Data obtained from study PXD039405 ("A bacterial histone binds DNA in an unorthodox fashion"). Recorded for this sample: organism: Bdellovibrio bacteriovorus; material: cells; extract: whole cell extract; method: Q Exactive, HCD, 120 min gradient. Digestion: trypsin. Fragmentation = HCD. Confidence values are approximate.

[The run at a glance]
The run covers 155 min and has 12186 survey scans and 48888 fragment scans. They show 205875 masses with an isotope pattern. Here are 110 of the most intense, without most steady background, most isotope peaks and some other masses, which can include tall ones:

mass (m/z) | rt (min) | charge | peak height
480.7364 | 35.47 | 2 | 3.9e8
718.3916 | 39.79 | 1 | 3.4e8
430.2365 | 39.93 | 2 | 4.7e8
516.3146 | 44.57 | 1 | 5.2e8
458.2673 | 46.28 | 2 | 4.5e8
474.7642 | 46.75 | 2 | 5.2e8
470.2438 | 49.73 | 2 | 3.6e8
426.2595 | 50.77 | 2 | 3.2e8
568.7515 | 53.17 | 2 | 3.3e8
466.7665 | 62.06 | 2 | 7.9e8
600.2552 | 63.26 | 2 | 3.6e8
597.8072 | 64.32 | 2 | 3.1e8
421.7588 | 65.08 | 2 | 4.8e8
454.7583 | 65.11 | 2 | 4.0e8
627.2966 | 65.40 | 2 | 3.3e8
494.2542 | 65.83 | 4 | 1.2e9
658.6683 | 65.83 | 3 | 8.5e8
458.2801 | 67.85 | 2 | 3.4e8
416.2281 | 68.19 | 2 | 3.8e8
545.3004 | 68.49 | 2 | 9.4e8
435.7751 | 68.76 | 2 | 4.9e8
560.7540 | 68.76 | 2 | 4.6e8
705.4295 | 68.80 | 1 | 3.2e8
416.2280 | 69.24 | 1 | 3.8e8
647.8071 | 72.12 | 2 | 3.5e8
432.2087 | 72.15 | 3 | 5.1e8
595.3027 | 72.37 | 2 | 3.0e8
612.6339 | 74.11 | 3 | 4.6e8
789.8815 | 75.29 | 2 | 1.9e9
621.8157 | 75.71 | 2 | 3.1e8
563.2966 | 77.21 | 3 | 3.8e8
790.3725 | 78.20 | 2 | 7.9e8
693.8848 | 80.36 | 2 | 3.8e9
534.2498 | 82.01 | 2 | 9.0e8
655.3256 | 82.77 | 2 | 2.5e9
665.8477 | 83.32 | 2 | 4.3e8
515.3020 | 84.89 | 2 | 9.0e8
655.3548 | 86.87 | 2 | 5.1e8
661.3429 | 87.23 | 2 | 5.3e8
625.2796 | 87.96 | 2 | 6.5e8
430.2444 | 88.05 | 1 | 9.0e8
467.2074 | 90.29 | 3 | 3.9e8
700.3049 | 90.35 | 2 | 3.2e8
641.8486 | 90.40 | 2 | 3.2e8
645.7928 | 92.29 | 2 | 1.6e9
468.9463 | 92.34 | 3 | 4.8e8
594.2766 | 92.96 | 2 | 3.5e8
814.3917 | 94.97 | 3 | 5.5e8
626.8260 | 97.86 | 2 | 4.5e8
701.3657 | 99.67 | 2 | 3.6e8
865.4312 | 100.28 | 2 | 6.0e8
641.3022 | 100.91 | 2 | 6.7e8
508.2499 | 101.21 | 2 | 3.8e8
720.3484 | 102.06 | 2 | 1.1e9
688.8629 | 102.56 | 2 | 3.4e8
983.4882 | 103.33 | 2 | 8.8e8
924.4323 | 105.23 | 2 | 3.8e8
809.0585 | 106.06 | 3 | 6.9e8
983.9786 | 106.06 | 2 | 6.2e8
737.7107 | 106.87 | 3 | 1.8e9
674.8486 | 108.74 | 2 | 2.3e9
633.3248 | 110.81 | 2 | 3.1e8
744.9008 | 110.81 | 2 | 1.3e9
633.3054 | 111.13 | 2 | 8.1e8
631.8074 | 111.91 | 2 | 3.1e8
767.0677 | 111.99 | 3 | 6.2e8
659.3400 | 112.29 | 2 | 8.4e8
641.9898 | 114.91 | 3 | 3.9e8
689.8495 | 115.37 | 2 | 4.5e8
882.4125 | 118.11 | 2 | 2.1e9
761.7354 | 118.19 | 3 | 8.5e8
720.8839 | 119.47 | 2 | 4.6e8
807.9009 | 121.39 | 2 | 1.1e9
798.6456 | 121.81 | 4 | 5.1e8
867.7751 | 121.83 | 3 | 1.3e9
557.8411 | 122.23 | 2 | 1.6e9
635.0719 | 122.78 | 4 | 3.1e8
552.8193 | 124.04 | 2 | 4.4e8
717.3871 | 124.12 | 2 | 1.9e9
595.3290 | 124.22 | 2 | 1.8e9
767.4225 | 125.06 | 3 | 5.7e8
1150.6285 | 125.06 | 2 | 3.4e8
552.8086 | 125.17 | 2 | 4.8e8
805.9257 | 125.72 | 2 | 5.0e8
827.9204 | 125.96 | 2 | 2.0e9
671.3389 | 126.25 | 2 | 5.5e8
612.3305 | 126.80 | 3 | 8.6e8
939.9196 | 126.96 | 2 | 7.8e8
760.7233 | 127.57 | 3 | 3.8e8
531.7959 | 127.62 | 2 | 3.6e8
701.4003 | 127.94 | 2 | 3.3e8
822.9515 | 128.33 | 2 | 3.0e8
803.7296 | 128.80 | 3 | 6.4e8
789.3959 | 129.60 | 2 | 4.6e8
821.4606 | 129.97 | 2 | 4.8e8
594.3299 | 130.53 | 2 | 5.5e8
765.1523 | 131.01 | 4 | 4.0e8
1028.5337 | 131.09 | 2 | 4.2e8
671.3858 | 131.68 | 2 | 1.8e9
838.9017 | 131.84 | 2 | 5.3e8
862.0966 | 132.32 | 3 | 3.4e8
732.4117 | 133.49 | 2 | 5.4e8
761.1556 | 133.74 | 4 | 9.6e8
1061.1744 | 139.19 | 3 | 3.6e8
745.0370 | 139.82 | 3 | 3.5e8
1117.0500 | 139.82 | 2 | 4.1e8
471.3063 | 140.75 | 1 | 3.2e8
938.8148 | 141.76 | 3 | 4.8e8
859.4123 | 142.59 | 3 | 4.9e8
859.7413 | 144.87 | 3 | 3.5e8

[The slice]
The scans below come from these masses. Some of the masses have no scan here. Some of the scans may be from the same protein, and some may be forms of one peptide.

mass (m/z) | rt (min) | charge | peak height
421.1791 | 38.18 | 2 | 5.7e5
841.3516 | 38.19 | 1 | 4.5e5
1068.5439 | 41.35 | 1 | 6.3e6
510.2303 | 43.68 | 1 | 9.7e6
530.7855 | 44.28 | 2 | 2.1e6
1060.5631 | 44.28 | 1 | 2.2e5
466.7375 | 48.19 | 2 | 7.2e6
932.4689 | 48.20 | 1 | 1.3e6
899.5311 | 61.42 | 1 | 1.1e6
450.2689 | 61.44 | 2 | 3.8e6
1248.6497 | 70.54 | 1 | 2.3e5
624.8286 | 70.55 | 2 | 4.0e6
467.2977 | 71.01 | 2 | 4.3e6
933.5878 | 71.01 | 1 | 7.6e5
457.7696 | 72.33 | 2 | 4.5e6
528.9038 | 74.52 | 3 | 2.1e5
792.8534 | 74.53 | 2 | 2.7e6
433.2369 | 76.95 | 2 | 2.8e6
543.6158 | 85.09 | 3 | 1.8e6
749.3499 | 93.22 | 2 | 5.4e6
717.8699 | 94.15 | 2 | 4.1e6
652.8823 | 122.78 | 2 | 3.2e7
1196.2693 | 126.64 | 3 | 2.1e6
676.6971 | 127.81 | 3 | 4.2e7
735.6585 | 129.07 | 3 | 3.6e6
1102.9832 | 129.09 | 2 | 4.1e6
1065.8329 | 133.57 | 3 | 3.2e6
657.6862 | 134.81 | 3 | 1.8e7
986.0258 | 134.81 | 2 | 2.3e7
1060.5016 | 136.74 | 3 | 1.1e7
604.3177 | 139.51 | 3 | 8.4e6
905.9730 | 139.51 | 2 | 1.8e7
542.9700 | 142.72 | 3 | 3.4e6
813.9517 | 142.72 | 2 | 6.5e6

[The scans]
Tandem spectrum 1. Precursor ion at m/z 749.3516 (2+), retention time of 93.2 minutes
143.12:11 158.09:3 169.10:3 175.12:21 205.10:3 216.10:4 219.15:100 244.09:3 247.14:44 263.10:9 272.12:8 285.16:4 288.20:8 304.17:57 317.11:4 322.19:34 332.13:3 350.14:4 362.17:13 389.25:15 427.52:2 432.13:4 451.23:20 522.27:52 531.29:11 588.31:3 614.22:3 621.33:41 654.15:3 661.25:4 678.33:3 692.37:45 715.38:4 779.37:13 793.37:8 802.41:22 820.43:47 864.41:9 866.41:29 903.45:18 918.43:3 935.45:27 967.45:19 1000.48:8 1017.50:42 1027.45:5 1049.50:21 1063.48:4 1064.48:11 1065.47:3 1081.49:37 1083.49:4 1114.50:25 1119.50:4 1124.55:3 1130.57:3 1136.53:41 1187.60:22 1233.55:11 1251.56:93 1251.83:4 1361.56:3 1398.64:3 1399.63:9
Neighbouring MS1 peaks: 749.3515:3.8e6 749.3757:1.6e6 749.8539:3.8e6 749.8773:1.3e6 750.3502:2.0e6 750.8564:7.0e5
Proposed peptides:
1. VFDSNDQAVAEFR (secure, 99%)
Marked peaks: {"a2": 219.15, "y11": 1251.56, "y4": 522.27, "y7": 820.43, "y6": 692.37, "b2": 247.14, "y10": 1136.53, "y5": 621.33, "y2": 322.19, "y8": 935.45, "y9": 1049.50, "y1": 175.12, "y3": 451.23, "b3": 362.17, "y11-H2O": 1233.55, "internal-FD": 263.10, "b6-NH3": 661.25, "internal-DSND": 432.13, "y10-NH3": 1119.50, "internal-DSN": 317.11, "internal-DQ-CO": 216.10, "internal-FDS": 350.14, "internal-DQ": 244.09, "y1-NH3": 158.09, "internal-FDS-H2O": 332.13, "y8-NH3": 918.43}
Looks chimeric with: VDGISYASLSESDR, 2+, precursor 749.85. Ions: b3 272.12, b8 793.37, y8 864.41, y10 1114.50, y13 1399.63

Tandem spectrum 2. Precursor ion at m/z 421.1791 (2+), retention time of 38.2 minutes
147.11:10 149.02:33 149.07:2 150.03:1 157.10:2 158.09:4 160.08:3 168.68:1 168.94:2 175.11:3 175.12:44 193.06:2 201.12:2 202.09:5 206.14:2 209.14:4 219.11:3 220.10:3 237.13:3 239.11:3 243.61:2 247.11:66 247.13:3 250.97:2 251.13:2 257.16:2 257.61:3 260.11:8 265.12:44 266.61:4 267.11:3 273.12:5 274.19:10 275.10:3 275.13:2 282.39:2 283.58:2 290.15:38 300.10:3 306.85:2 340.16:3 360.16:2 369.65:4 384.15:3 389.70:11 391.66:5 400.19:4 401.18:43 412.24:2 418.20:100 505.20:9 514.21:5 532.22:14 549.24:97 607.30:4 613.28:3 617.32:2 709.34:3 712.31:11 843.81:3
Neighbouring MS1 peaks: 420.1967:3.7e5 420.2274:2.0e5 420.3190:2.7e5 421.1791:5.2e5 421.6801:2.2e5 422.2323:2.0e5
Proposed peptides:
1. EFM[Oxidation]AGDR (probable, 95%)
Marked peaks: {"y4": 418.20, "y1": 175.12, "y4-NH3": 401.18, "y2": 290.15, "y6": 712.31, "y2-NH3": 273.12, "y1-NH3": 158.09, "y4-H2O": 400.19}

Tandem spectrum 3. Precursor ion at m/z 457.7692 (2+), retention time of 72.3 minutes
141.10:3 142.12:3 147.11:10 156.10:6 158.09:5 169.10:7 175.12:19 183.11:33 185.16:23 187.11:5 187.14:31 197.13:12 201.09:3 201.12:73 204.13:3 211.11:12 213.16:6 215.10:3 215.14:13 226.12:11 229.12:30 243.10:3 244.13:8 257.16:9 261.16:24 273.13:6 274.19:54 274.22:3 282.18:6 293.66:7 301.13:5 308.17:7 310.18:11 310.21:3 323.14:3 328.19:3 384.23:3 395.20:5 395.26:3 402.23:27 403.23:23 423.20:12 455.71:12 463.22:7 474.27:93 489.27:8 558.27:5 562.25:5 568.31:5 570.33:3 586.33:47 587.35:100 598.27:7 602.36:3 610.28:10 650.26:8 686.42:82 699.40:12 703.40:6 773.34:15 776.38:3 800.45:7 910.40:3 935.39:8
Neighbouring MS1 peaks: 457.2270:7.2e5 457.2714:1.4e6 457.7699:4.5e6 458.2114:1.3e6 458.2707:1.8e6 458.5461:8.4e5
Proposed peptides:
1. EVVLAEVR (secure, 99%)
Marked peaks: {"y5": 587.35, "y4": 474.27, "y6": 686.42, "a2": 201.12, "y2": 274.19, "b2": 229.12, "internal-VL-CO": 185.16, "y3": 403.23, "y1": 175.12, "b2-H2O": 211.11, "b3-H2O": 310.18, "y2-NH3": 257.16, "internal-VL": 213.16, "y1-NH3": 158.09, "b3": 328.19, "internal-AE": 201.09, "y5-NH3": 570.33}

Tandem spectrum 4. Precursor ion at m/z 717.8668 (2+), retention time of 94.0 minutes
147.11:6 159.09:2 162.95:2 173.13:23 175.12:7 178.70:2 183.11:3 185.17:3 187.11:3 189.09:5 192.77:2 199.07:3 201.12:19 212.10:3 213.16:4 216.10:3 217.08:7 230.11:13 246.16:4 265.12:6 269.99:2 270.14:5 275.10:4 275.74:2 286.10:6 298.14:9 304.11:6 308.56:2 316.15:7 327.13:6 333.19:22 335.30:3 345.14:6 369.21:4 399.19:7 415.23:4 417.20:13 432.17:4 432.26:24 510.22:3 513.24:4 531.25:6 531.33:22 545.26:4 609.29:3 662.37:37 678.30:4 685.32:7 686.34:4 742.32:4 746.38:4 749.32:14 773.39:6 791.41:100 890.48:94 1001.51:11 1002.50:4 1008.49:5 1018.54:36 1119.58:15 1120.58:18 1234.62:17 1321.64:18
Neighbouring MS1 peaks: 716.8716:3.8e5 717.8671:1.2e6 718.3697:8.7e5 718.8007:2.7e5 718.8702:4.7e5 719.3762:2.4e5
Proposed peptides:
1. LSDTQVEMVVSAR (secure, 99%)
Marked peaks: {"y7": 791.41, "y8": 890.48, "y6": 662.37, "y9": 1018.54, "y4": 432.26, "a2": 173.13, "y5": 531.33, "y3": 333.19, "b2": 201.12, "y12": 1321.64, "y10 13C": 1120.58, "y11": 1234.62, "y10": 1119.58, "internal-TQ": 230.11, "b4": 417.20, "y9-NH3": 1001.51, "b3-H2O": 298.14, "y1": 175.12, "internal-DT": 217.08, "b4-H2O": 399.19, "b3": 316.15, "internal-SDT-H2O": 286.10, "internal-DTQ": 345.14, "internal-DTQ-H2O": 327.13, "internal-SDT": 304.11, "y7-H2O": 773.39, "internal-DT-CO": 189.09, "y2": 246.16, "internal-SDTQ": 432.17, "b5": 545.26, "y4-NH3": 415.23, "b2-H2O": 183.11, "y11-NH3 2+": 609.29, "internal-VS": 187.11, "internal-DT-H2O": 199.07, "internal-TQ-H2O": 212.10}

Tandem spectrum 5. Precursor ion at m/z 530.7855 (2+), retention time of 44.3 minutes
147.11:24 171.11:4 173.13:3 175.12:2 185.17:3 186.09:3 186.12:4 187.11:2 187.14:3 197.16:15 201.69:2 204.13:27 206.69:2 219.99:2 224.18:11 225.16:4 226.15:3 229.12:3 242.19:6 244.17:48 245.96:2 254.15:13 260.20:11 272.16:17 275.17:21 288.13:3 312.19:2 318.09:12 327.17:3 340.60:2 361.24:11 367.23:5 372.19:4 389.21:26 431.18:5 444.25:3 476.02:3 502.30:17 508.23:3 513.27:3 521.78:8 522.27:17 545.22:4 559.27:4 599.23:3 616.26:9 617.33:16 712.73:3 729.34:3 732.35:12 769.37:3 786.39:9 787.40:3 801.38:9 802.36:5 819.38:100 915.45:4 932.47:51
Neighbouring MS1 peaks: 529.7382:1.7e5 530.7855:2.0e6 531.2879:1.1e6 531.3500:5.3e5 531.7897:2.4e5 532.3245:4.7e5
Proposed peptides:
1. KLSDDLNAGK (secure, 99%)
Marked peaks: {"y8": 819.38, "y9": 932.47, "y2": 204.13, "y4": 389.21, "y1": 147.11, "y3": 275.17, "y5": 502.30, "p-NH3 2+": 522.27, "y6": 617.33, "y7": 732.35, "internal-SDD": 318.09, "b2-H2O": 224.18, "y8-H2O": 801.38, "p-H2O 2+": 521.78, "b2": 242.19, "y8-NH3": 802.36, "internal-LSDD": 431.18, "y2-H2O": 186.12, "b2-NH3": 225.16, "y4-NH3": 372.19, "b5": 559.27, "b7-NH3": 769.37, "internal-DL": 229.12, "b4": 444.25, "internal-NA": 186.09, "b3-NH3": 312.19, "y2-NH3": 187.11}

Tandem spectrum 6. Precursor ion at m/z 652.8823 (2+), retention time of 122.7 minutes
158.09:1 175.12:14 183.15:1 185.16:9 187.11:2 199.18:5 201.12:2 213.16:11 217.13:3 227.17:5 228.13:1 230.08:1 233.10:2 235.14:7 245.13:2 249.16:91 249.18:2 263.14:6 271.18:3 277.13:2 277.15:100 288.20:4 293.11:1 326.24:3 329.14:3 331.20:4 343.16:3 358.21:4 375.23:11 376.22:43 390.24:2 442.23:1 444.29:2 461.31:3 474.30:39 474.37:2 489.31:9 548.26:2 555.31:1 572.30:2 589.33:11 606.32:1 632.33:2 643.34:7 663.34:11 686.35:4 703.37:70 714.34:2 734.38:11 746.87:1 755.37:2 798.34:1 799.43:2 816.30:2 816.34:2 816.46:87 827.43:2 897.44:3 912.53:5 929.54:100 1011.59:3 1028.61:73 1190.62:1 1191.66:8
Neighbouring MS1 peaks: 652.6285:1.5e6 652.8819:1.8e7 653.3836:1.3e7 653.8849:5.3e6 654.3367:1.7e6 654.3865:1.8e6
Proposed peptides:
1. LYVLINDVSLR (secure, 99%)
Marked peaks: {"b2": 277.15, "y8": 929.54, "a2": 249.16, "y7": 816.46, "y9": 1028.61, "y6": 703.37, "b3": 376.22, "y4": 474.30, "y1": 175.12, "y5": 589.33, "y3": 375.23, "internal-VL": 213.16, "internal-VL-CO": 185.16, "b4": 489.31, "y10": 1191.66, "internal-YV-CO": 235.14, "internal-YV": 263.14, "internal-LI": 227.17, "internal-LI-CO": 199.18, "b8-H2O": 912.53, "y6-NH3": 686.35, "b3-H2O": 358.21, "y2": 288.20, "internal-IND": 343.16, "internal-VLI": 326.24, "a4": 461.31, "y2-NH3": 271.18, "internal-NDV": 329.14, "internal-SL": 201.12, "y5-NH3": 572.30, "y7-NH3": 799.43, "internal-VS": 187.11, "y1-NH3": 158.09, "internal-ND": 230.08, "internal-INDV": 442.23, "internal-IN": 228.13}

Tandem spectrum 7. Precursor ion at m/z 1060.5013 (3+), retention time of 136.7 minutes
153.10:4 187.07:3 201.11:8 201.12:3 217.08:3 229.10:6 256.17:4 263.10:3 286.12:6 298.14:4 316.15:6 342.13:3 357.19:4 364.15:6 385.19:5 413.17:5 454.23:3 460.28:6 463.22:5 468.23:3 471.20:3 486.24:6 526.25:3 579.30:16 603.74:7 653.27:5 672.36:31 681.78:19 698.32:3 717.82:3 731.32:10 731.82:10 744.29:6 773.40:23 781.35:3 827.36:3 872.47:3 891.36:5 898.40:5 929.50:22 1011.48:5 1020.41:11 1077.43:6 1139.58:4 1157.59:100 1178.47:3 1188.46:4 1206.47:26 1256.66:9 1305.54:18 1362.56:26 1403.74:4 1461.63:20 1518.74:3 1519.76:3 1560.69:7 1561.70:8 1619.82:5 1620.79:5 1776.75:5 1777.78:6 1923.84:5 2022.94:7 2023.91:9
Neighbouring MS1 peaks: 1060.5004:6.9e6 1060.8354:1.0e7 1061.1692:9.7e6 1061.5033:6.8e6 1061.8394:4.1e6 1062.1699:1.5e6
Proposed peptides:
1. DFAHGTDFEGEVGVVTDFVPMGVTPDEALK (secure, 99%)
Marked peaks: {"y11": 1157.59, "y6": 672.36, "b13": 1362.56, "b11": 1206.47, "y7": 773.40, "y9": 929.50, "b14": 1461.63, "b13 2+": 681.78, "b12": 1305.54, "y11 2+": 579.30, "b9": 1020.41, "b14 2+ 13C": 731.82, "b14 2+": 731.32, "y12": 1256.66, "internal-PM-CO": 201.11, "b15 13C": 1561.70, "b15": 1560.69, "b11 2+": 603.74, "internal-TDF": 364.15, "internal-PMG": 286.12, "b7": 744.29, "y4": 460.28, "internal-PMGVT": 486.24, "b10": 1077.43, "internal-VTD": 316.15, "internal-PM": 229.10, "internal-VPMG": 385.19, "b12 2+": 653.27, "b8": 891.36, "b18": 1923.84, "internal-VTDF": 463.22, "internal-PDEA": 413.17, "internal-VTD-H2O": 298.14, "y11-H2O": 1139.58, "internal-VGV": 256.17, "b11-H2O": 1188.46, "internal-PDEAL": 526.25, "y8": 872.47, "b4": 471.20, "internal-TD": 217.08, "a11": 1178.47, "internal-VT": 201.12, "b2": 263.10, "internal-PDE": 342.13, "internal-EG": 187.07, "y14": 1518.74}

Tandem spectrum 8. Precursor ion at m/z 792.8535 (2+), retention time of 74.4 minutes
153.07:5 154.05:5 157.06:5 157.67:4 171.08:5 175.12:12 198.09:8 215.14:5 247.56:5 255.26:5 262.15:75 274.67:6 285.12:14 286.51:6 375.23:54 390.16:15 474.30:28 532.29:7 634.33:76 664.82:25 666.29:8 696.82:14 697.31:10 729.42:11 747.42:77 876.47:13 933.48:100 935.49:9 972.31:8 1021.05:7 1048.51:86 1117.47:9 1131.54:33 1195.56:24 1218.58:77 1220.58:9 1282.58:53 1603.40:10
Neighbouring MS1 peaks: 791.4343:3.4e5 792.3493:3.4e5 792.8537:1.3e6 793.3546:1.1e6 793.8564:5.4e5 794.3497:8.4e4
Proposed peptides:
1. SSQSM[Oxidation]DGELC[Carbamidomethyl]VISR (secure, 99%)
Marked peaks: {"y8": 933.48, "y9": 1048.51, "y6": 747.42, "y11-CH4SO": 1218.58, "y5": 634.33, "y2": 262.15, "y3": 375.23, "y11": 1282.58, "y10-CH4SO": 1131.54, "y4": 474.30, "y10": 1195.56, "b4": 390.16, "b3-H2O": 285.12, "y12-H2O 2+": 696.82, "y7": 876.47, "y1": 175.12, "y6-H2O": 729.42, "y12-NH3 2+": 697.31, "b2-H2O": 157.06}

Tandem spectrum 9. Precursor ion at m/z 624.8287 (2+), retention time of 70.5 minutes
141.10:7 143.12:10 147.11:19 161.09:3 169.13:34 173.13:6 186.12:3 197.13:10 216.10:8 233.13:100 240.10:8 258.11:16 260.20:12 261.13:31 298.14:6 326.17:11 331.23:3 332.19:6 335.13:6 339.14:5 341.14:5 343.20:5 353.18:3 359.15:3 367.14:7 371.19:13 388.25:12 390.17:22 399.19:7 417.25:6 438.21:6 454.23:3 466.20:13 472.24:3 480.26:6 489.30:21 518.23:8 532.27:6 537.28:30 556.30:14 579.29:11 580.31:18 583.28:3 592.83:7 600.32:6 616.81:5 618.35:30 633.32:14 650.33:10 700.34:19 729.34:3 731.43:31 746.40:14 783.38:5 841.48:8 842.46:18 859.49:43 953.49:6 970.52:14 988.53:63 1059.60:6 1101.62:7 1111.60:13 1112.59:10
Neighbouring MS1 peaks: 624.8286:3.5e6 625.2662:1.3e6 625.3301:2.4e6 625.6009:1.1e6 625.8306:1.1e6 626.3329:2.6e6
Proposed peptides:
1. M[Oxidation]IEQIETGAIK (secure, 99%)
Marked peaks: {"a2": 233.13, "y9": 988.53, "y8": 859.49, "y7": 731.43, "b2": 261.13, "y6": 618.35, "b3": 390.17, "y5": 489.30, "y1": 147.11, "y8-NH3": 842.46, "internal-EQ": 258.11, "y9-H2O": 970.52, "internal-IEQ": 371.19, "y4": 388.25, "y2": 260.20, "b3-CH4SO": 326.17, "b2-CH4SO": 197.13, "b4": 518.23, "y8-H2O": 841.48, "internal-EQ-H2O": 240.10, "y10": 1101.62, "p-CH4SO 2+": 592.83, "internal-TGAI": 343.20, "b4-CH4SO": 454.23, "internal-ETGA": 359.15, "internal-QIET": 472.24, "y3": 331.23, "internal-IEQ-H2O": 353.18}

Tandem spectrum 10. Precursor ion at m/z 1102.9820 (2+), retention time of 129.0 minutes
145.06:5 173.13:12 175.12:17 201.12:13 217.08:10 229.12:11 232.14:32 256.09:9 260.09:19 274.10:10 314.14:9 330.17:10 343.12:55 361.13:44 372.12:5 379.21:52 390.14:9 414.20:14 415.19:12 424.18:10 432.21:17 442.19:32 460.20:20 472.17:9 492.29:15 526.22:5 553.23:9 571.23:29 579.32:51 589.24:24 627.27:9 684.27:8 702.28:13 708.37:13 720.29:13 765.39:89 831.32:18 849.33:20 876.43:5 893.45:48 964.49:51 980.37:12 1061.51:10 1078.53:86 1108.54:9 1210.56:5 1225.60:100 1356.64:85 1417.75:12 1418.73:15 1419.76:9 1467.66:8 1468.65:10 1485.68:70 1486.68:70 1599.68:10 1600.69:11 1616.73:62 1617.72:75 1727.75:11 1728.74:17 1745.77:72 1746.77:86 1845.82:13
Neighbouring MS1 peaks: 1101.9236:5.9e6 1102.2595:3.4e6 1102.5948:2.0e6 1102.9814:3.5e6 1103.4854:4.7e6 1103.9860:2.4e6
Proposed peptides:
1. SGDTVEMEMFNAQGESIFGR (secure, 99%)
Marked peaks: {"y11": 1225.60, "y7": 765.39, "y10": 1078.53, "y15 13C": 1746.77, "y12": 1356.64, "y15": 1745.77, "y13 13C": 1486.68, "y13": 1485.68, "y14": 1616.73, "b4-H2O": 343.12, "y3": 379.21, "y9": 964.49, "y5": 579.32, "y8": 893.45, "b4": 361.13, "y2": 232.14, "b5-H2O": 442.19, "b6-H2O": 571.23, "b6": 589.24, "b8": 849.33, "b5": 460.20, "b3": 260.09, "b8-H2O": 831.32, "y15-NH3": 1728.74, "a5": 432.21, "y1": 175.12, "y4": 492.29, "y6": 708.37, "b7-H2O": 702.28, "b7": 720.29, "internal-TV": 201.12, "internal-TV-CO": 173.13, "b9": 980.37, "y15-H2O": 1727.75, "internal-VE": 229.12, "y10-NH3": 1061.51, "y13-NH3": 1468.65, "internal-DT": 217.08, "internal-GDT": 274.10, "internal-TVE": 330.17, "y14-NH3": 1599.68, "internal-EME": 390.14, "internal-GDT-H2O": 256.09, "y13-H2O": 1467.66, "b2": 145.06, "y8-NH3": 876.43, "internal-EME-H2O": 372.12}

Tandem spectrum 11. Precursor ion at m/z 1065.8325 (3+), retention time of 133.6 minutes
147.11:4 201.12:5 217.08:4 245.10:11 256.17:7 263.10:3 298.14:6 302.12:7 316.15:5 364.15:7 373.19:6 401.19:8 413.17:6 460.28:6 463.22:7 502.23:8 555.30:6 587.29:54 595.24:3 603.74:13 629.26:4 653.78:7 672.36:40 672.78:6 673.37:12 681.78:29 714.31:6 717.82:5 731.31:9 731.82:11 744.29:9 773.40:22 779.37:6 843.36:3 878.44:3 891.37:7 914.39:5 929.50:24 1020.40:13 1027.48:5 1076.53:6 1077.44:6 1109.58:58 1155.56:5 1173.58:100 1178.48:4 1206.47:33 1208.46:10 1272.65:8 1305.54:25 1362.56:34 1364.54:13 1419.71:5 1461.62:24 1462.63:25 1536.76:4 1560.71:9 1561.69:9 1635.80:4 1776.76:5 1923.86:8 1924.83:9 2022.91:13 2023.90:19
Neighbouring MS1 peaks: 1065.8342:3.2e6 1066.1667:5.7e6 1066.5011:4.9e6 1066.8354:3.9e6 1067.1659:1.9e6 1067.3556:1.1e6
Against scan 7, the neutral mass is about 15.99 Da heavier. The peaks in common include scan 7's b14, b14 2+, b15, b18, y4, y6, y7 and y9. Shifted by that mass, divided by the ion's charge: that scan's y11 to 1173.58, y11 2+ to 587.29, y12 to 1272.65.
Proposed peptides:
1. DFAHGTDFEGEVGVVTDFVPM[Oxidation]GVTPDEALK (secure, 99%)
Marked peaks: {"y11": 1173.58, "y11-CH4SO": 1109.58, "y11 2+": 587.29, "y6": 672.36, "b13": 1362.56, "b11": 1206.47, "b13 2+": 681.78, "b12": 1305.54, "b14 13C": 1462.63, "b14": 1461.62, "y9": 929.50, "y7": 773.40, "b19 13C": 2023.90, "b19": 2022.91, "b9": 1020.40, "b11 2+": 603.74, "b2-H2O": 245.10, "b14 2+": 731.31, "b7": 744.29, "b15": 1560.71, "y12": 1272.65, "internal-PM[Oxidation]GVT": 502.23, "b18": 1923.86, "internal-VPM[Oxidation]G": 401.19, "internal-TDF": 364.15, "internal-PM[Oxidation]G": 302.12, "internal-VGV": 256.17, "internal-VTDF": 463.22, "b8": 891.37, "y4": 460.28, "y11-CH4SO 2+": 555.30, "y10": 1076.53, "internal-VTD-H2O": 298.14, "b10": 1077.44, "b13-H2O 2+": 672.78, "internal-PDEA": 413.17, "internal-VT": 201.12, "y11-H2O": 1155.56, "b17": 1776.76, "internal-VTD": 316.15, "y13": 1419.71, "y1": 147.11, "internal-TD": 217.08, "y15": 1635.80, "b6": 629.26, "b2": 263.10}

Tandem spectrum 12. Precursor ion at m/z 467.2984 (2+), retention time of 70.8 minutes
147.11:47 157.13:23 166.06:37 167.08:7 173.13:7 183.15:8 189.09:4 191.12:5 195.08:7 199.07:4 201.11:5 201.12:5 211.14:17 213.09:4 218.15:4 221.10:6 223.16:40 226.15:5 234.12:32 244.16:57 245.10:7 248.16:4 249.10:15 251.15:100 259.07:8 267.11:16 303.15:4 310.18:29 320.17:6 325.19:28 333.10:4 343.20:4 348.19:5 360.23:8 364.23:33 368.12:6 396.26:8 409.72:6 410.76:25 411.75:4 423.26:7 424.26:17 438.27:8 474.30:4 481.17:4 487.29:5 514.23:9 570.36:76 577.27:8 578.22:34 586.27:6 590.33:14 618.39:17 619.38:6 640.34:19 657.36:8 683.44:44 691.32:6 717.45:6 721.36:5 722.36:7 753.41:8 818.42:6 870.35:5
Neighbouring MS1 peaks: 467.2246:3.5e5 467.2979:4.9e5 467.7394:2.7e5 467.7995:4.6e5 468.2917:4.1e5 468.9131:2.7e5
Proposed peptides:
1. IHLPLNVK (secure, 99%)
Marked peaks: {"b2": 251.15, "y5": 570.36, "y1": 147.11, "y6": 683.44, "a2": 223.16, "b3": 364.23, "internal-PLN": 325.19, "y7 2+": 410.76, "internal-PLNV": 424.26, "internal-LPLN": 438.27, "y3": 360.23, "y3-NH3": 343.20}

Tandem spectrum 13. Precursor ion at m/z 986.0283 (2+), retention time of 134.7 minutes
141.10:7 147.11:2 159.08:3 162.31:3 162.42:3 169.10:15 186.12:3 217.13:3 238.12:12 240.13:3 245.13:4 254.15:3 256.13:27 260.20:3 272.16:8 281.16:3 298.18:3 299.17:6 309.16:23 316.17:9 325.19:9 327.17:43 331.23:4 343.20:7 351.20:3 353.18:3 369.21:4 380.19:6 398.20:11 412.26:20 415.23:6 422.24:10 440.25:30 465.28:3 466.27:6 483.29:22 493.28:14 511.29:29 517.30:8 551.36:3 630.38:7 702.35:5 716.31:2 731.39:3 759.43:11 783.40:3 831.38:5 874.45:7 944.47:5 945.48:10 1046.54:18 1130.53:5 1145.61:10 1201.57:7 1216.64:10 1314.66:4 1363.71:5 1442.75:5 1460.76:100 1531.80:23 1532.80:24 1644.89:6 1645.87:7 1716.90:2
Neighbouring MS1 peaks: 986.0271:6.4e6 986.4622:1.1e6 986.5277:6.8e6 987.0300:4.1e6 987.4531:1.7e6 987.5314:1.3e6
Proposed peptides:
1. PASALAPFAVTADELGEALK (secure, 99%)
Marked peaks: {"y14": 1460.76, "b4": 327.17, "b5": 440.25, "b6": 511.29, "b3": 256.13, "y15 13C": 1532.80, "b4-H2O": 309.16, "y15": 1531.80, "a6": 483.29, "a5": 412.26, "y10": 1046.54, "b2": 169.10, "b6-H2O": 493.28, "b3-H2O": 238.12, "y7": 759.43, "y11": 1145.61, "b5-H2O": 422.24, "y12": 1216.64, "y9": 945.48, "internal-APF": 316.17, "internal-SAL": 272.16, "y5": 517.30, "y8": 874.45, "internal-ASAL": 343.20, "a2": 141.10, "y6": 630.38, "a4": 299.17, "y16": 1644.89, "internal-PFAV": 415.23, "y13": 1363.71, "y14-H2O": 1442.75, "internal-PF": 245.13, "y3": 331.23, "y2": 260.20, "internal-PF-CO": 217.13, "internal-SAL-H2O": 254.15, "internal-AS": 159.08, "y1": 147.11}

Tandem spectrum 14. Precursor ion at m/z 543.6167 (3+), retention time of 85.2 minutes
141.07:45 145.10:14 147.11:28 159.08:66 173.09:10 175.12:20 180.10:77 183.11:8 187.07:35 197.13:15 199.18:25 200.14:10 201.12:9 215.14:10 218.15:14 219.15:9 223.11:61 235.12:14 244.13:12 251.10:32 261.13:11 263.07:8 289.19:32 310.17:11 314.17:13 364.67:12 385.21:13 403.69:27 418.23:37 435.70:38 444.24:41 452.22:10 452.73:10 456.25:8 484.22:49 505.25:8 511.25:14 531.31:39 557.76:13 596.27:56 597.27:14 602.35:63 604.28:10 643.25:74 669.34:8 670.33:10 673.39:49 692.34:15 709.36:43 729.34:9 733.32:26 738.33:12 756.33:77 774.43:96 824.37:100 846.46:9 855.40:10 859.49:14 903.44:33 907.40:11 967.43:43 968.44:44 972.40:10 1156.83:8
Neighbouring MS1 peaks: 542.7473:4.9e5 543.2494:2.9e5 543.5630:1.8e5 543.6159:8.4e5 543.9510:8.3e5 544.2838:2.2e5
Proposed peptides:
1. TM[Oxidation]HEGALVTAAIEAAK (secure, 99%)
Marked peaks: {"y8": 774.43, "b7": 756.33, "b6": 643.25, "y6": 602.35, "y7": 673.39, "y5": 531.31, "y4": 418.23, "y3": 289.19, "y1": 147.11, "b7-CH4SO": 692.34, "y3 2+": 145.10, "y2": 218.15, "internal-AIE": 314.17, "internal-AAIE": 385.21, "b7-H2O": 738.33, "internal-TAA": 244.13, "b8": 855.40, "y2-H2O": 200.14, "y2-NH3": 201.12}

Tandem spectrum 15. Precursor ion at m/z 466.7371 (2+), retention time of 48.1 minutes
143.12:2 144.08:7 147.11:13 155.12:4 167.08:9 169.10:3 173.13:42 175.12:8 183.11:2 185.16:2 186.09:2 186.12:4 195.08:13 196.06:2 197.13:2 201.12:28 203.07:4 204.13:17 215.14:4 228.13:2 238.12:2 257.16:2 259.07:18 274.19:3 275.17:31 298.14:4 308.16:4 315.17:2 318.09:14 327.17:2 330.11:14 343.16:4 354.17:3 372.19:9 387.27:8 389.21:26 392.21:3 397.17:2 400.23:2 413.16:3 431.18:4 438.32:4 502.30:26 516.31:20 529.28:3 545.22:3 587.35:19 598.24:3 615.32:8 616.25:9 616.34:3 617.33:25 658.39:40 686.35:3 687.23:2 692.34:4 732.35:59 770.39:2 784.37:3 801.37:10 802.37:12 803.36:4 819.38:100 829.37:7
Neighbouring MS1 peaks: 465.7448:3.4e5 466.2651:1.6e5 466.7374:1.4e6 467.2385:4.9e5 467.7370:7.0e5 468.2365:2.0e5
Against scan 5, this peptide measures about 128.10 Da lighter. The peaks in common include that scan's y1, y2, y3, y4, y5, y6, y7 and y8. Moved by the same mass: scan 5's b5 to 431.18 (b4 here).
Proposed peptides:
1. LSDDLNAGK (secure, 99%)
Marked peaks: {"y8": 819.38, "y7": 732.35, "a2": 173.13, "y3": 275.17, "b2": 201.12, "y5": 502.30, "y4": 389.21, "y6": 617.33, "y2": 204.13, "internal-SDD": 318.09, "y1": 147.11, "y8-H2O": 801.37, "y4-NH3": 372.19, "b4": 431.18, "internal-SD": 203.07, "y2-H2O": 186.12, "b3-H2O": 298.14, "internal-DLN": 343.16, "y3-H2O": 257.16, "internal-NA": 186.09, "b2-H2O": 183.11, "internal-LN": 228.13}

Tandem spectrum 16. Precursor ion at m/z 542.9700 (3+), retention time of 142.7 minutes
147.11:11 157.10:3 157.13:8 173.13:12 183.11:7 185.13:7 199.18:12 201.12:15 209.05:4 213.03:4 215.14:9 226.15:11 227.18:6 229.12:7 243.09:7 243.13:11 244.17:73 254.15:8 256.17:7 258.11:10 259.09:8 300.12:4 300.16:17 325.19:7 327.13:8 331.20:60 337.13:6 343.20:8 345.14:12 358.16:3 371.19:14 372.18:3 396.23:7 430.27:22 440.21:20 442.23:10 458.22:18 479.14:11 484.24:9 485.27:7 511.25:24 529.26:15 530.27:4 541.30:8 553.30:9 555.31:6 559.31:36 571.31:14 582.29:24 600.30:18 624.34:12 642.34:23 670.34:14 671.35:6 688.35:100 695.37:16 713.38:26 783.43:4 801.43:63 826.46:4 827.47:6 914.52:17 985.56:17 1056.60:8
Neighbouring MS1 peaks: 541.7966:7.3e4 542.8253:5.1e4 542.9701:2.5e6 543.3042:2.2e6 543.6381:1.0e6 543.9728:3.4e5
Proposed peptides:
1. LSAADLAALLEEVSPK (secure, 99%)
Marked peaks: {"y6": 688.35, "y2": 244.17, "y7": 801.43, "y3": 331.20, "y5": 559.31, "b8": 713.38, "b7": 642.34, "y4": 430.27, "b5-H2O": 440.21, "b5": 458.22, "internal-ADL": 300.16, "y8": 914.52, "y9": 985.56, "b8-H2O": 695.37, "b2": 201.12, "b6": 571.31, "internal-AADL": 371.19, "y6-H2O": 670.34, "b7-H2O": 624.34, "internal-LL-CO": 199.18, "internal-SAAD": 345.14, "a2": 173.13, "internal-LE": 243.13, "y1": 147.11, "y2-H2O": 226.15, "internal-AAD": 258.11, "b6-H2O": 553.30, "internal-LE-CO": 215.14, "b4": 343.20, "y10": 1056.60, "b3-H2O": 254.15, "internal-LA-CO": 157.13, "internal-EE": 259.09, "y5-H2O": 541.30, "internal-LA": 185.13, "b2-H2O": 183.11, "internal-LAA": 256.17, "b4-H2O": 325.19, "internal-DL": 229.12, "internal-LL": 227.18, "b9": 826.46, "internal-EEV": 358.16, "y3-H2O 2+": 157.10}

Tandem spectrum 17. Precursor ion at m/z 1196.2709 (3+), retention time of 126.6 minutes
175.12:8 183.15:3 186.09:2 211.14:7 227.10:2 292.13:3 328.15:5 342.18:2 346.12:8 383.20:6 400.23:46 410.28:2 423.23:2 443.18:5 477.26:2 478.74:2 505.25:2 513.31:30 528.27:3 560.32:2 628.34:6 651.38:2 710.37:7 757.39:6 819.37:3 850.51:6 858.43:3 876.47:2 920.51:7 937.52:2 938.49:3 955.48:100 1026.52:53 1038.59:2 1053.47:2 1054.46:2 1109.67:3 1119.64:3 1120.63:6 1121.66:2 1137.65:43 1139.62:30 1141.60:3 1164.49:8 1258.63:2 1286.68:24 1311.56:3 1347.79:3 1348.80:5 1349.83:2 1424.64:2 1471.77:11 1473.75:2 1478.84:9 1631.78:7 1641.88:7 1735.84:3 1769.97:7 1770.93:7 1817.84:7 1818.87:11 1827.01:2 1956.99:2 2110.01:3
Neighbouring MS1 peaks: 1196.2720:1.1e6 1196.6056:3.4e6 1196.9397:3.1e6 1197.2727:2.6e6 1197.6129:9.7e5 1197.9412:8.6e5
Proposed peptides:
1. KAPLPETLSTVPLMYQGEC[Carbamidomethyl]GQFLAPTEDIPQR (secure, 99%)
Marked peaks: {"y8": 955.48, "y9": 1026.52, "y3": 400.23, "b11": 1137.65, "y10": 1139.62, "y4": 513.31, "y11": 1286.68, "y13": 1471.77, "b14": 1478.84, "y1": 175.12, "internal-C[Carbamidomethyl]GQ": 346.12, "y14": 1631.78, "internal-PL": 211.14, "y16": 1817.84, "b9-NH3": 920.51, "b15": 1641.88, "b16": 1769.97, "b8": 850.51, "y5": 628.34, "y3-NH3": 383.20, "b11-NH3": 1120.63, "y6": 757.39, "internal-PET": 328.15, "internal-PTED": 443.18, "internal-PETLS": 528.27, "b13": 1347.79, "y7": 858.43, "b11-H2O": 1119.64, "internal-YQ": 292.13, "internal-PL-CO": 183.15, "b4": 410.28, "internal-PLM": 342.18, "b16-H2O 2+": 876.47, "y9-NH3 2+": 505.25, "b11-H2O 2+": 560.32, "b10": 1038.59, "internal-PE": 227.10, "internal-QG": 186.09}

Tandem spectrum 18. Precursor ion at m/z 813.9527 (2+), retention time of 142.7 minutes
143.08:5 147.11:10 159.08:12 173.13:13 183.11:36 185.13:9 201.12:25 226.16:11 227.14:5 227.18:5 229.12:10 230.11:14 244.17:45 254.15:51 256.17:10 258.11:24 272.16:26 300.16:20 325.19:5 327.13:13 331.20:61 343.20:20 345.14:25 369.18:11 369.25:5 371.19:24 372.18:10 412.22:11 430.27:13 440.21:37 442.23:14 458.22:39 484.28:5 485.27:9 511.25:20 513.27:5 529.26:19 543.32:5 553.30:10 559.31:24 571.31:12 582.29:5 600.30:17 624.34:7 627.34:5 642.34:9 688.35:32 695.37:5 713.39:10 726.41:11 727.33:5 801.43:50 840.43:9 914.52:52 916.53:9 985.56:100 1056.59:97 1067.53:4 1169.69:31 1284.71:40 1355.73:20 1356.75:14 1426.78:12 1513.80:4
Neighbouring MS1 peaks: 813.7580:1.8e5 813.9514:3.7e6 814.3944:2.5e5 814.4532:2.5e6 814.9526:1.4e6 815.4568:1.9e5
The same neutral mass as scan 16, in a different charge state and at about the same time. Recurring here: scan 16's y3, y4, y5, y6, y7, y8, y9 and y10.
Proposed peptides:
1. LSAADLAALLEEVSPK (secure, 99%)
Marked peaks: {"y9": 985.56, "y10": 1056.59, "y3": 331.20, "y8": 914.52, "b3-H2O": 254.15, "y7": 801.43, "y2": 244.17, "y12": 1284.71, "b5": 458.22, "b5-H2O": 440.21, "b2-H2O": 183.11, "y6": 688.35, "y11": 1169.69, "b3": 272.16, "internal-SAAD": 345.14, "b2": 201.12, "internal-AADL": 371.19, "y5": 559.31, "internal-AAD": 258.11, "internal-ADL": 300.16, "b4": 343.20, "y13": 1355.73, "internal-SAA": 230.11, "y4": 430.27, "a2": 173.13, "b6": 571.31, "y14": 1426.78, "internal-SA": 159.08, "y2-H2O": 226.16, "b8": 713.39, "b6-H2O": 553.30, "y1": 147.11, "internal-DL": 229.12, "internal-LAA": 256.17, "b7": 642.34, "internal-LA": 185.13, "b7-H2O": 624.34, "internal-LAAL": 369.25, "b4-H2O": 325.19, "internal-LL": 227.18, "b8-H2O": 695.37, "internal-AA": 143.08, "y9-H2O 2+": 484.28, "y2-NH3": 227.14, "y15": 1513.80}

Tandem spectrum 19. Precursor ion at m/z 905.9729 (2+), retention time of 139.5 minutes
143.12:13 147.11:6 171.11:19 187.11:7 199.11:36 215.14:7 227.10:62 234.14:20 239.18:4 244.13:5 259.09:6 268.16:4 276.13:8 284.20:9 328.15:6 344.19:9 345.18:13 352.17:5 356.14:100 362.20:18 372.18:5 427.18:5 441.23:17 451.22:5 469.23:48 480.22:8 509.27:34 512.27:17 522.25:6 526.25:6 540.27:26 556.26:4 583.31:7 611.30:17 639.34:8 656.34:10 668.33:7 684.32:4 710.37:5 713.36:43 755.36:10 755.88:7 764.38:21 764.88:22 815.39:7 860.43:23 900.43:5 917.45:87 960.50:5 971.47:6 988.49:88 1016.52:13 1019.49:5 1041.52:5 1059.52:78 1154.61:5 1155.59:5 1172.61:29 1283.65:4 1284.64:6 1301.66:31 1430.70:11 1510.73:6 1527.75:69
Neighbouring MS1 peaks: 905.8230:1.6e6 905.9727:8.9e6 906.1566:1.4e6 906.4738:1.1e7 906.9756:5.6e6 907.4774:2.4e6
Proposed peptides:
1. GLIPEELAAGFGFFQSK (secure, 99%)
Marked peaks: {"internal-PEE": 356.14, "y9": 988.49, "y8": 917.45, "y10": 1059.52, "y14": 1527.75, "internal-PE": 227.10, "internal-IPEE": 469.23, "y6": 713.36, "internal-PE-CO": 199.11, "y4": 509.27, "y12": 1301.66, "y11": 1172.61, "internal-PEELA": 540.27, "y7": 860.43, "y14 2+ 13C": 764.88, "y14 2+": 764.38, "y2": 234.14, "b2": 171.11, "y3": 362.20, "internal-PEELAA": 611.30, "a2": 143.12, "y3-NH3": 345.18, "y13": 1430.70, "y5": 656.34, "y14-H2O 2+": 755.36, "y3-H2O": 344.19, "b3": 284.20, "internal-FQ": 276.13, "b6": 639.34, "internal-EE": 259.09, "y12-H2O 13C": 1284.64, "y14-NH3": 1510.73, "y1": 147.11, "y9-NH3": 971.47, "internal-EEL": 372.18, "y8-NH3": 900.43, "internal-FGF": 352.17, "y10-H2O": 1041.52, "y12-H2O": 1283.65}

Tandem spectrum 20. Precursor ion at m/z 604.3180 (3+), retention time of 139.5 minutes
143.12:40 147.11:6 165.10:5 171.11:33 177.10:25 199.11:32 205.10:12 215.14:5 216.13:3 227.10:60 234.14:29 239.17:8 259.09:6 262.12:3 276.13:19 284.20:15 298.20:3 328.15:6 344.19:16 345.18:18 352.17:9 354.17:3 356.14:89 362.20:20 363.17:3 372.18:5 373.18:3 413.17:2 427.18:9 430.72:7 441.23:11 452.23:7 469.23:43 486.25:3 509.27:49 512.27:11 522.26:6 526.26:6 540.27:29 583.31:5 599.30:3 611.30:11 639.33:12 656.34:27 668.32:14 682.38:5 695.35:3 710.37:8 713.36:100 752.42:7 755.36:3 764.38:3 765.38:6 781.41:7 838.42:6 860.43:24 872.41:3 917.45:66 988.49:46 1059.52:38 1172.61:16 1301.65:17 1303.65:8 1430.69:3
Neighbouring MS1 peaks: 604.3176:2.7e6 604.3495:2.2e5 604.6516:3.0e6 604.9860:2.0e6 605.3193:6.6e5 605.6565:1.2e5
The same neutral mass as scan 19, at another charge and at about the same time. The peaks in common include that scan's y7, y8, y9, y10, y11, y12, y13 and y14 2+.
Proposed peptides:
1. GLIPEELAAGFGFFQSK (secure, 99%)
Marked peaks: {"y6": 713.36, "internal-PEE": 356.14, "y8": 917.45, "internal-PE": 227.10, "y4": 509.27, "y9": 988.49, "internal-IPEE": 469.23, "a2": 143.12, "y10": 1059.52, "b2": 171.11, "internal-PE-CO": 199.11, "internal-PEELA": 540.27, "y2": 234.14, "y5": 656.34, "internal-GF-CO": 177.10, "y7": 860.43, "y3": 362.20, "internal-FQ": 276.13, "y3-NH3": 345.18, "y12": 1301.65, "y11": 1172.61, "y3-H2O": 344.19, "b3": 284.20, "b6": 639.33, "internal-GF": 205.10, "internal-PEELAA": 611.30, "internal-FGF": 352.17, "b7": 752.42, "y7 2+": 430.72, "internal-EE": 259.09, "y1": 147.11, "internal-EEL": 372.18, "internal-FQS": 363.17, "internal-GFG": 262.12, "y13": 1430.69, "y14 2+": 764.38, "y6-H2O": 695.35, "internal-EEL-H2O": 354.17, "y2-H2O": 216.13}

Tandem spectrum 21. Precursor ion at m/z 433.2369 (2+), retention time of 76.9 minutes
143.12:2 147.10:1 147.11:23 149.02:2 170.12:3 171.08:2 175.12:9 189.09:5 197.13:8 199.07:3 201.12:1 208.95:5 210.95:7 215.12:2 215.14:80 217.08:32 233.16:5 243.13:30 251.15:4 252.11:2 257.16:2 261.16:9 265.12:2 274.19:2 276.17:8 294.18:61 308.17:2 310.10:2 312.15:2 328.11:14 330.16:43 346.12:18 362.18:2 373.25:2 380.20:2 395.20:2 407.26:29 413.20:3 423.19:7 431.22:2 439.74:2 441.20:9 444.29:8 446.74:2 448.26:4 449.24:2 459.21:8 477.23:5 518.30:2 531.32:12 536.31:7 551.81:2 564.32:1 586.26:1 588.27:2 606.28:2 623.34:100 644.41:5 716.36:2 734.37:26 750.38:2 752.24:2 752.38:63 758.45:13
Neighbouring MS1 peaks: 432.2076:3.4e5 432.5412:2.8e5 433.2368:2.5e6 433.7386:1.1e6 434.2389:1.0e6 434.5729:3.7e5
Proposed peptides:
1. IESELFK (uncertain, 50%)
2. LESELFK (uncertain, 50%)
These differ only by I and L, which have the same mass.
Marked peaks, assuming the first: {"y5": 623.34, "a2": 215.14, "y6": 752.38, "y2": 294.18, "b3": 330.16, "internal-ES": 217.08, "b2": 243.13, "y3": 407.26, "y6-H2O": 734.37, "y1": 147.11, "internal-ESE": 346.12, "internal-ESE-H2O": 328.11, "b4-H2O": 441.20, "internal-LF": 261.16, "y2-H2O": 276.17, "b4": 459.21, "y4": 536.31, "internal-LF-CO": 233.16, "internal-ES-CO": 189.09, "internal-SELF": 477.23, "internal-ES-H2O": 199.07, "b3-H2O": 312.15, "y4-H2O": 518.30}

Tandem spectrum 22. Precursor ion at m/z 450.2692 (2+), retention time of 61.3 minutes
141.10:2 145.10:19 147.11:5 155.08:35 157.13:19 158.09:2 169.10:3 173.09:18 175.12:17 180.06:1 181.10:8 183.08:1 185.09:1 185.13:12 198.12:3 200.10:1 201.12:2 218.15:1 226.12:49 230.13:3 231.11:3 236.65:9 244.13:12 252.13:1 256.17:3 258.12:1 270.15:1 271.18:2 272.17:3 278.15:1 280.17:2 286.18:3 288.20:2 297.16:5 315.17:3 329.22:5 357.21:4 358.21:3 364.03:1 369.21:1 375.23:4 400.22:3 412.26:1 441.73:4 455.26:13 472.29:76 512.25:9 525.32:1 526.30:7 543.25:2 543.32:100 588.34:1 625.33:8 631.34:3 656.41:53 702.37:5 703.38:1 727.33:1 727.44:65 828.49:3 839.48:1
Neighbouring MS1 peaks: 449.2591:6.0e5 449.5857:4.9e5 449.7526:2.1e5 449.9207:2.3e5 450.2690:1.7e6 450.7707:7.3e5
Proposed peptides:
1. ATAIAPSLR (secure, 99%)
Marked peaks: {"y5": 543.32, "y4": 472.29, "y7": 727.44, "y6": 656.41, "b3-H2O": 226.12, "b2-H2O": 155.08, "a2": 145.10, "internal-AI-CO": 157.13, "b2": 173.09, "y1": 175.12, "y4-NH3": 455.26, "internal-AI": 185.13, "b3": 244.13, "y4 2+": 236.65, "y5-NH3": 526.30, "a4": 329.22, "y3": 375.23, "b4": 357.21, "y5 2+": 272.17, "internal-AIA": 256.17, "y3-NH3": 358.21, "internal-TAI": 286.18, "y8": 828.49, "internal-AP": 169.10, "y2": 288.20, "y2-NH3": 271.18, "y1-NH3": 158.09, "internal-SL": 201.12, "internal-AP-CO": 141.10, "y5-H2O": 525.32, "internal-PS": 185.09, "internal-IAPS": 369.21}

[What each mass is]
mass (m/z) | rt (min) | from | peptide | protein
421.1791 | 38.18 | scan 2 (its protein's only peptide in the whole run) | EFM[Oxidation]AGDR | ybbP (rests on one peptide)
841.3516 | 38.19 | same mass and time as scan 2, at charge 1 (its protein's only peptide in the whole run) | EFM[Oxidation]AGDR | ybbP (rests on one peptide)
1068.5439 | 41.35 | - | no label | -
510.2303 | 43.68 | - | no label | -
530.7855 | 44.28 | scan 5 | KLSDDLNAGK | Fumarylacetoacetate hydrolase family protein (Q6MR07)
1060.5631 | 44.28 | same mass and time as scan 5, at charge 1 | KLSDDLNAGK | Fumarylacetoacetate hydrolase family protein (Q6MR07)
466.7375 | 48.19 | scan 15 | LSDDLNAGK | Fumarylacetoacetate hydrolase family protein (Q6MR07)
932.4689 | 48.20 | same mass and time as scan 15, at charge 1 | LSDDLNAGK | Fumarylacetoacetate hydrolase family protein (Q6MR07)
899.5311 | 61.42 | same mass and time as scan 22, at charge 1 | ATAIAPSLR | Fumarylacetoacetate hydrolase family protein (Q6MR07)
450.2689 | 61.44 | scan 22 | ATAIAPSLR | Fumarylacetoacetate hydrolase family protein (Q6MR07)
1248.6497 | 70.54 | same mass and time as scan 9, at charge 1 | M[Oxidation]IEQIETGAIK | Fumarylacetoacetate hydrolase family protein (Q6MR07)
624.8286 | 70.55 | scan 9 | M[Oxidation]IEQIETGAIK | Fumarylacetoacetate hydrolase family protein (Q6MR07)
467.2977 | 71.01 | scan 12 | IHLPLNVK | Fumarylacetoacetate hydrolase family protein (Q6MR07)
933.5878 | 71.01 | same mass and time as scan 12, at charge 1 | IHLPLNVK | Fumarylacetoacetate hydrolase family protein (Q6MR07)
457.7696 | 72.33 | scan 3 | EVVLAEVR | DUF4442 domain-containing protein (Q6MHG4)
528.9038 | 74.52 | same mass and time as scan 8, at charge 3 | SSQSM[Oxidation]DGELC[Carbamidomethyl]VISR | Fumarylacetoacetate hydrolase family protein (Q6MR07)
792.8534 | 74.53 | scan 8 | SSQSM[Oxidation]DGELC[Carbamidomethyl]VISR | Fumarylacetoacetate hydrolase family protein (Q6MR07)
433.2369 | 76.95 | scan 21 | IESELFK (I or L uncertain) | DUF4442 domain-containing protein (Q6MHG4)
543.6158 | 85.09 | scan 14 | TM[Oxidation]HEGALVTAAIEAAK | DUF4442 domain-containing protein (Q6MHG4)
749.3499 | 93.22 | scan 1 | VFDSNDQAVAEFR | DUF4442 domain-containing protein (Q6MHG4)
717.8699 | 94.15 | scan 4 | LSDTQVEMVVSAR | DUF4442 domain-containing protein (Q6MHG4)
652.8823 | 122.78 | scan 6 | LYVLINDVSLR | Fumarylacetoacetate hydrolase family protein (Q6MR07)
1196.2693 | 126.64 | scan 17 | KAPLPETLSTVPLMYQGEC[Carbamidomethyl]GQFLAPTEDIPQR | Fumarylacetoacetate hydrolase family protein (Q6MR07)
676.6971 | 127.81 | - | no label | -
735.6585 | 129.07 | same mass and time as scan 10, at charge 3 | SGDTVEMEMFNAQGESIFGR | Fumarylacetoacetate hydrolase family protein (Q6MR07)
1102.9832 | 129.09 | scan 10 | SGDTVEMEMFNAQGESIFGR | Fumarylacetoacetate hydrolase family protein (Q6MR07)
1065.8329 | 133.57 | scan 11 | DFAHGTDFEGEVGVVTDFVPM[Oxidation]GVTPDEALK | Fumarylacetoacetate hydrolase family protein (Q6MR07)
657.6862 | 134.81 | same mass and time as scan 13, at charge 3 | PASALAPFAVTADELGEALK | Fumarylacetoacetate hydrolase family protein (Q6MR07)
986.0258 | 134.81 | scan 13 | PASALAPFAVTADELGEALK | Fumarylacetoacetate hydrolase family protein (Q6MR07)
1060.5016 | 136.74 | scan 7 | DFAHGTDFEGEVGVVTDFVPMGVTPDEALK | Fumarylacetoacetate hydrolase family protein (Q6MR07)
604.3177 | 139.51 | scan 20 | GLIPEELAAGFGFFQSK | Fumarylacetoacetate hydrolase family protein (Q6MR07)
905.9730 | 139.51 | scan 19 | GLIPEELAAGFGFFQSK | Fumarylacetoacetate hydrolase family protein (Q6MR07)
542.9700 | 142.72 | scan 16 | LSAADLAALLEEVSPK | DUF4442 domain-containing protein (Q6MHG4)
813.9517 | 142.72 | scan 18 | LSAADLAALLEEVSPK | DUF4442 domain-containing protein (Q6MHG4)

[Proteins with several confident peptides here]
- Scans 1, 3, 4, 14, 16, 18 and 21: 6 peptides of DUF4442 domain-containing protein (Bd3581, Q6MHG4). These scans cover residues 42-57, 84-96, 105-120, 139-145, 163-170 and 183-195 of its 211 residues.
- Scans 5, 6, 7, 8, 9, 10, 11, 12, 13, 15, 17, 19, 20 and 22: 12 peptides of Fumarylacetoacetate hydrolase family protein (Bd0294, Q6MR07). These scans cover residues 8-21, 29-37, 52-61, 101-162, 166-213, 217-224, 283-293 and 299-318 of its 326 residues.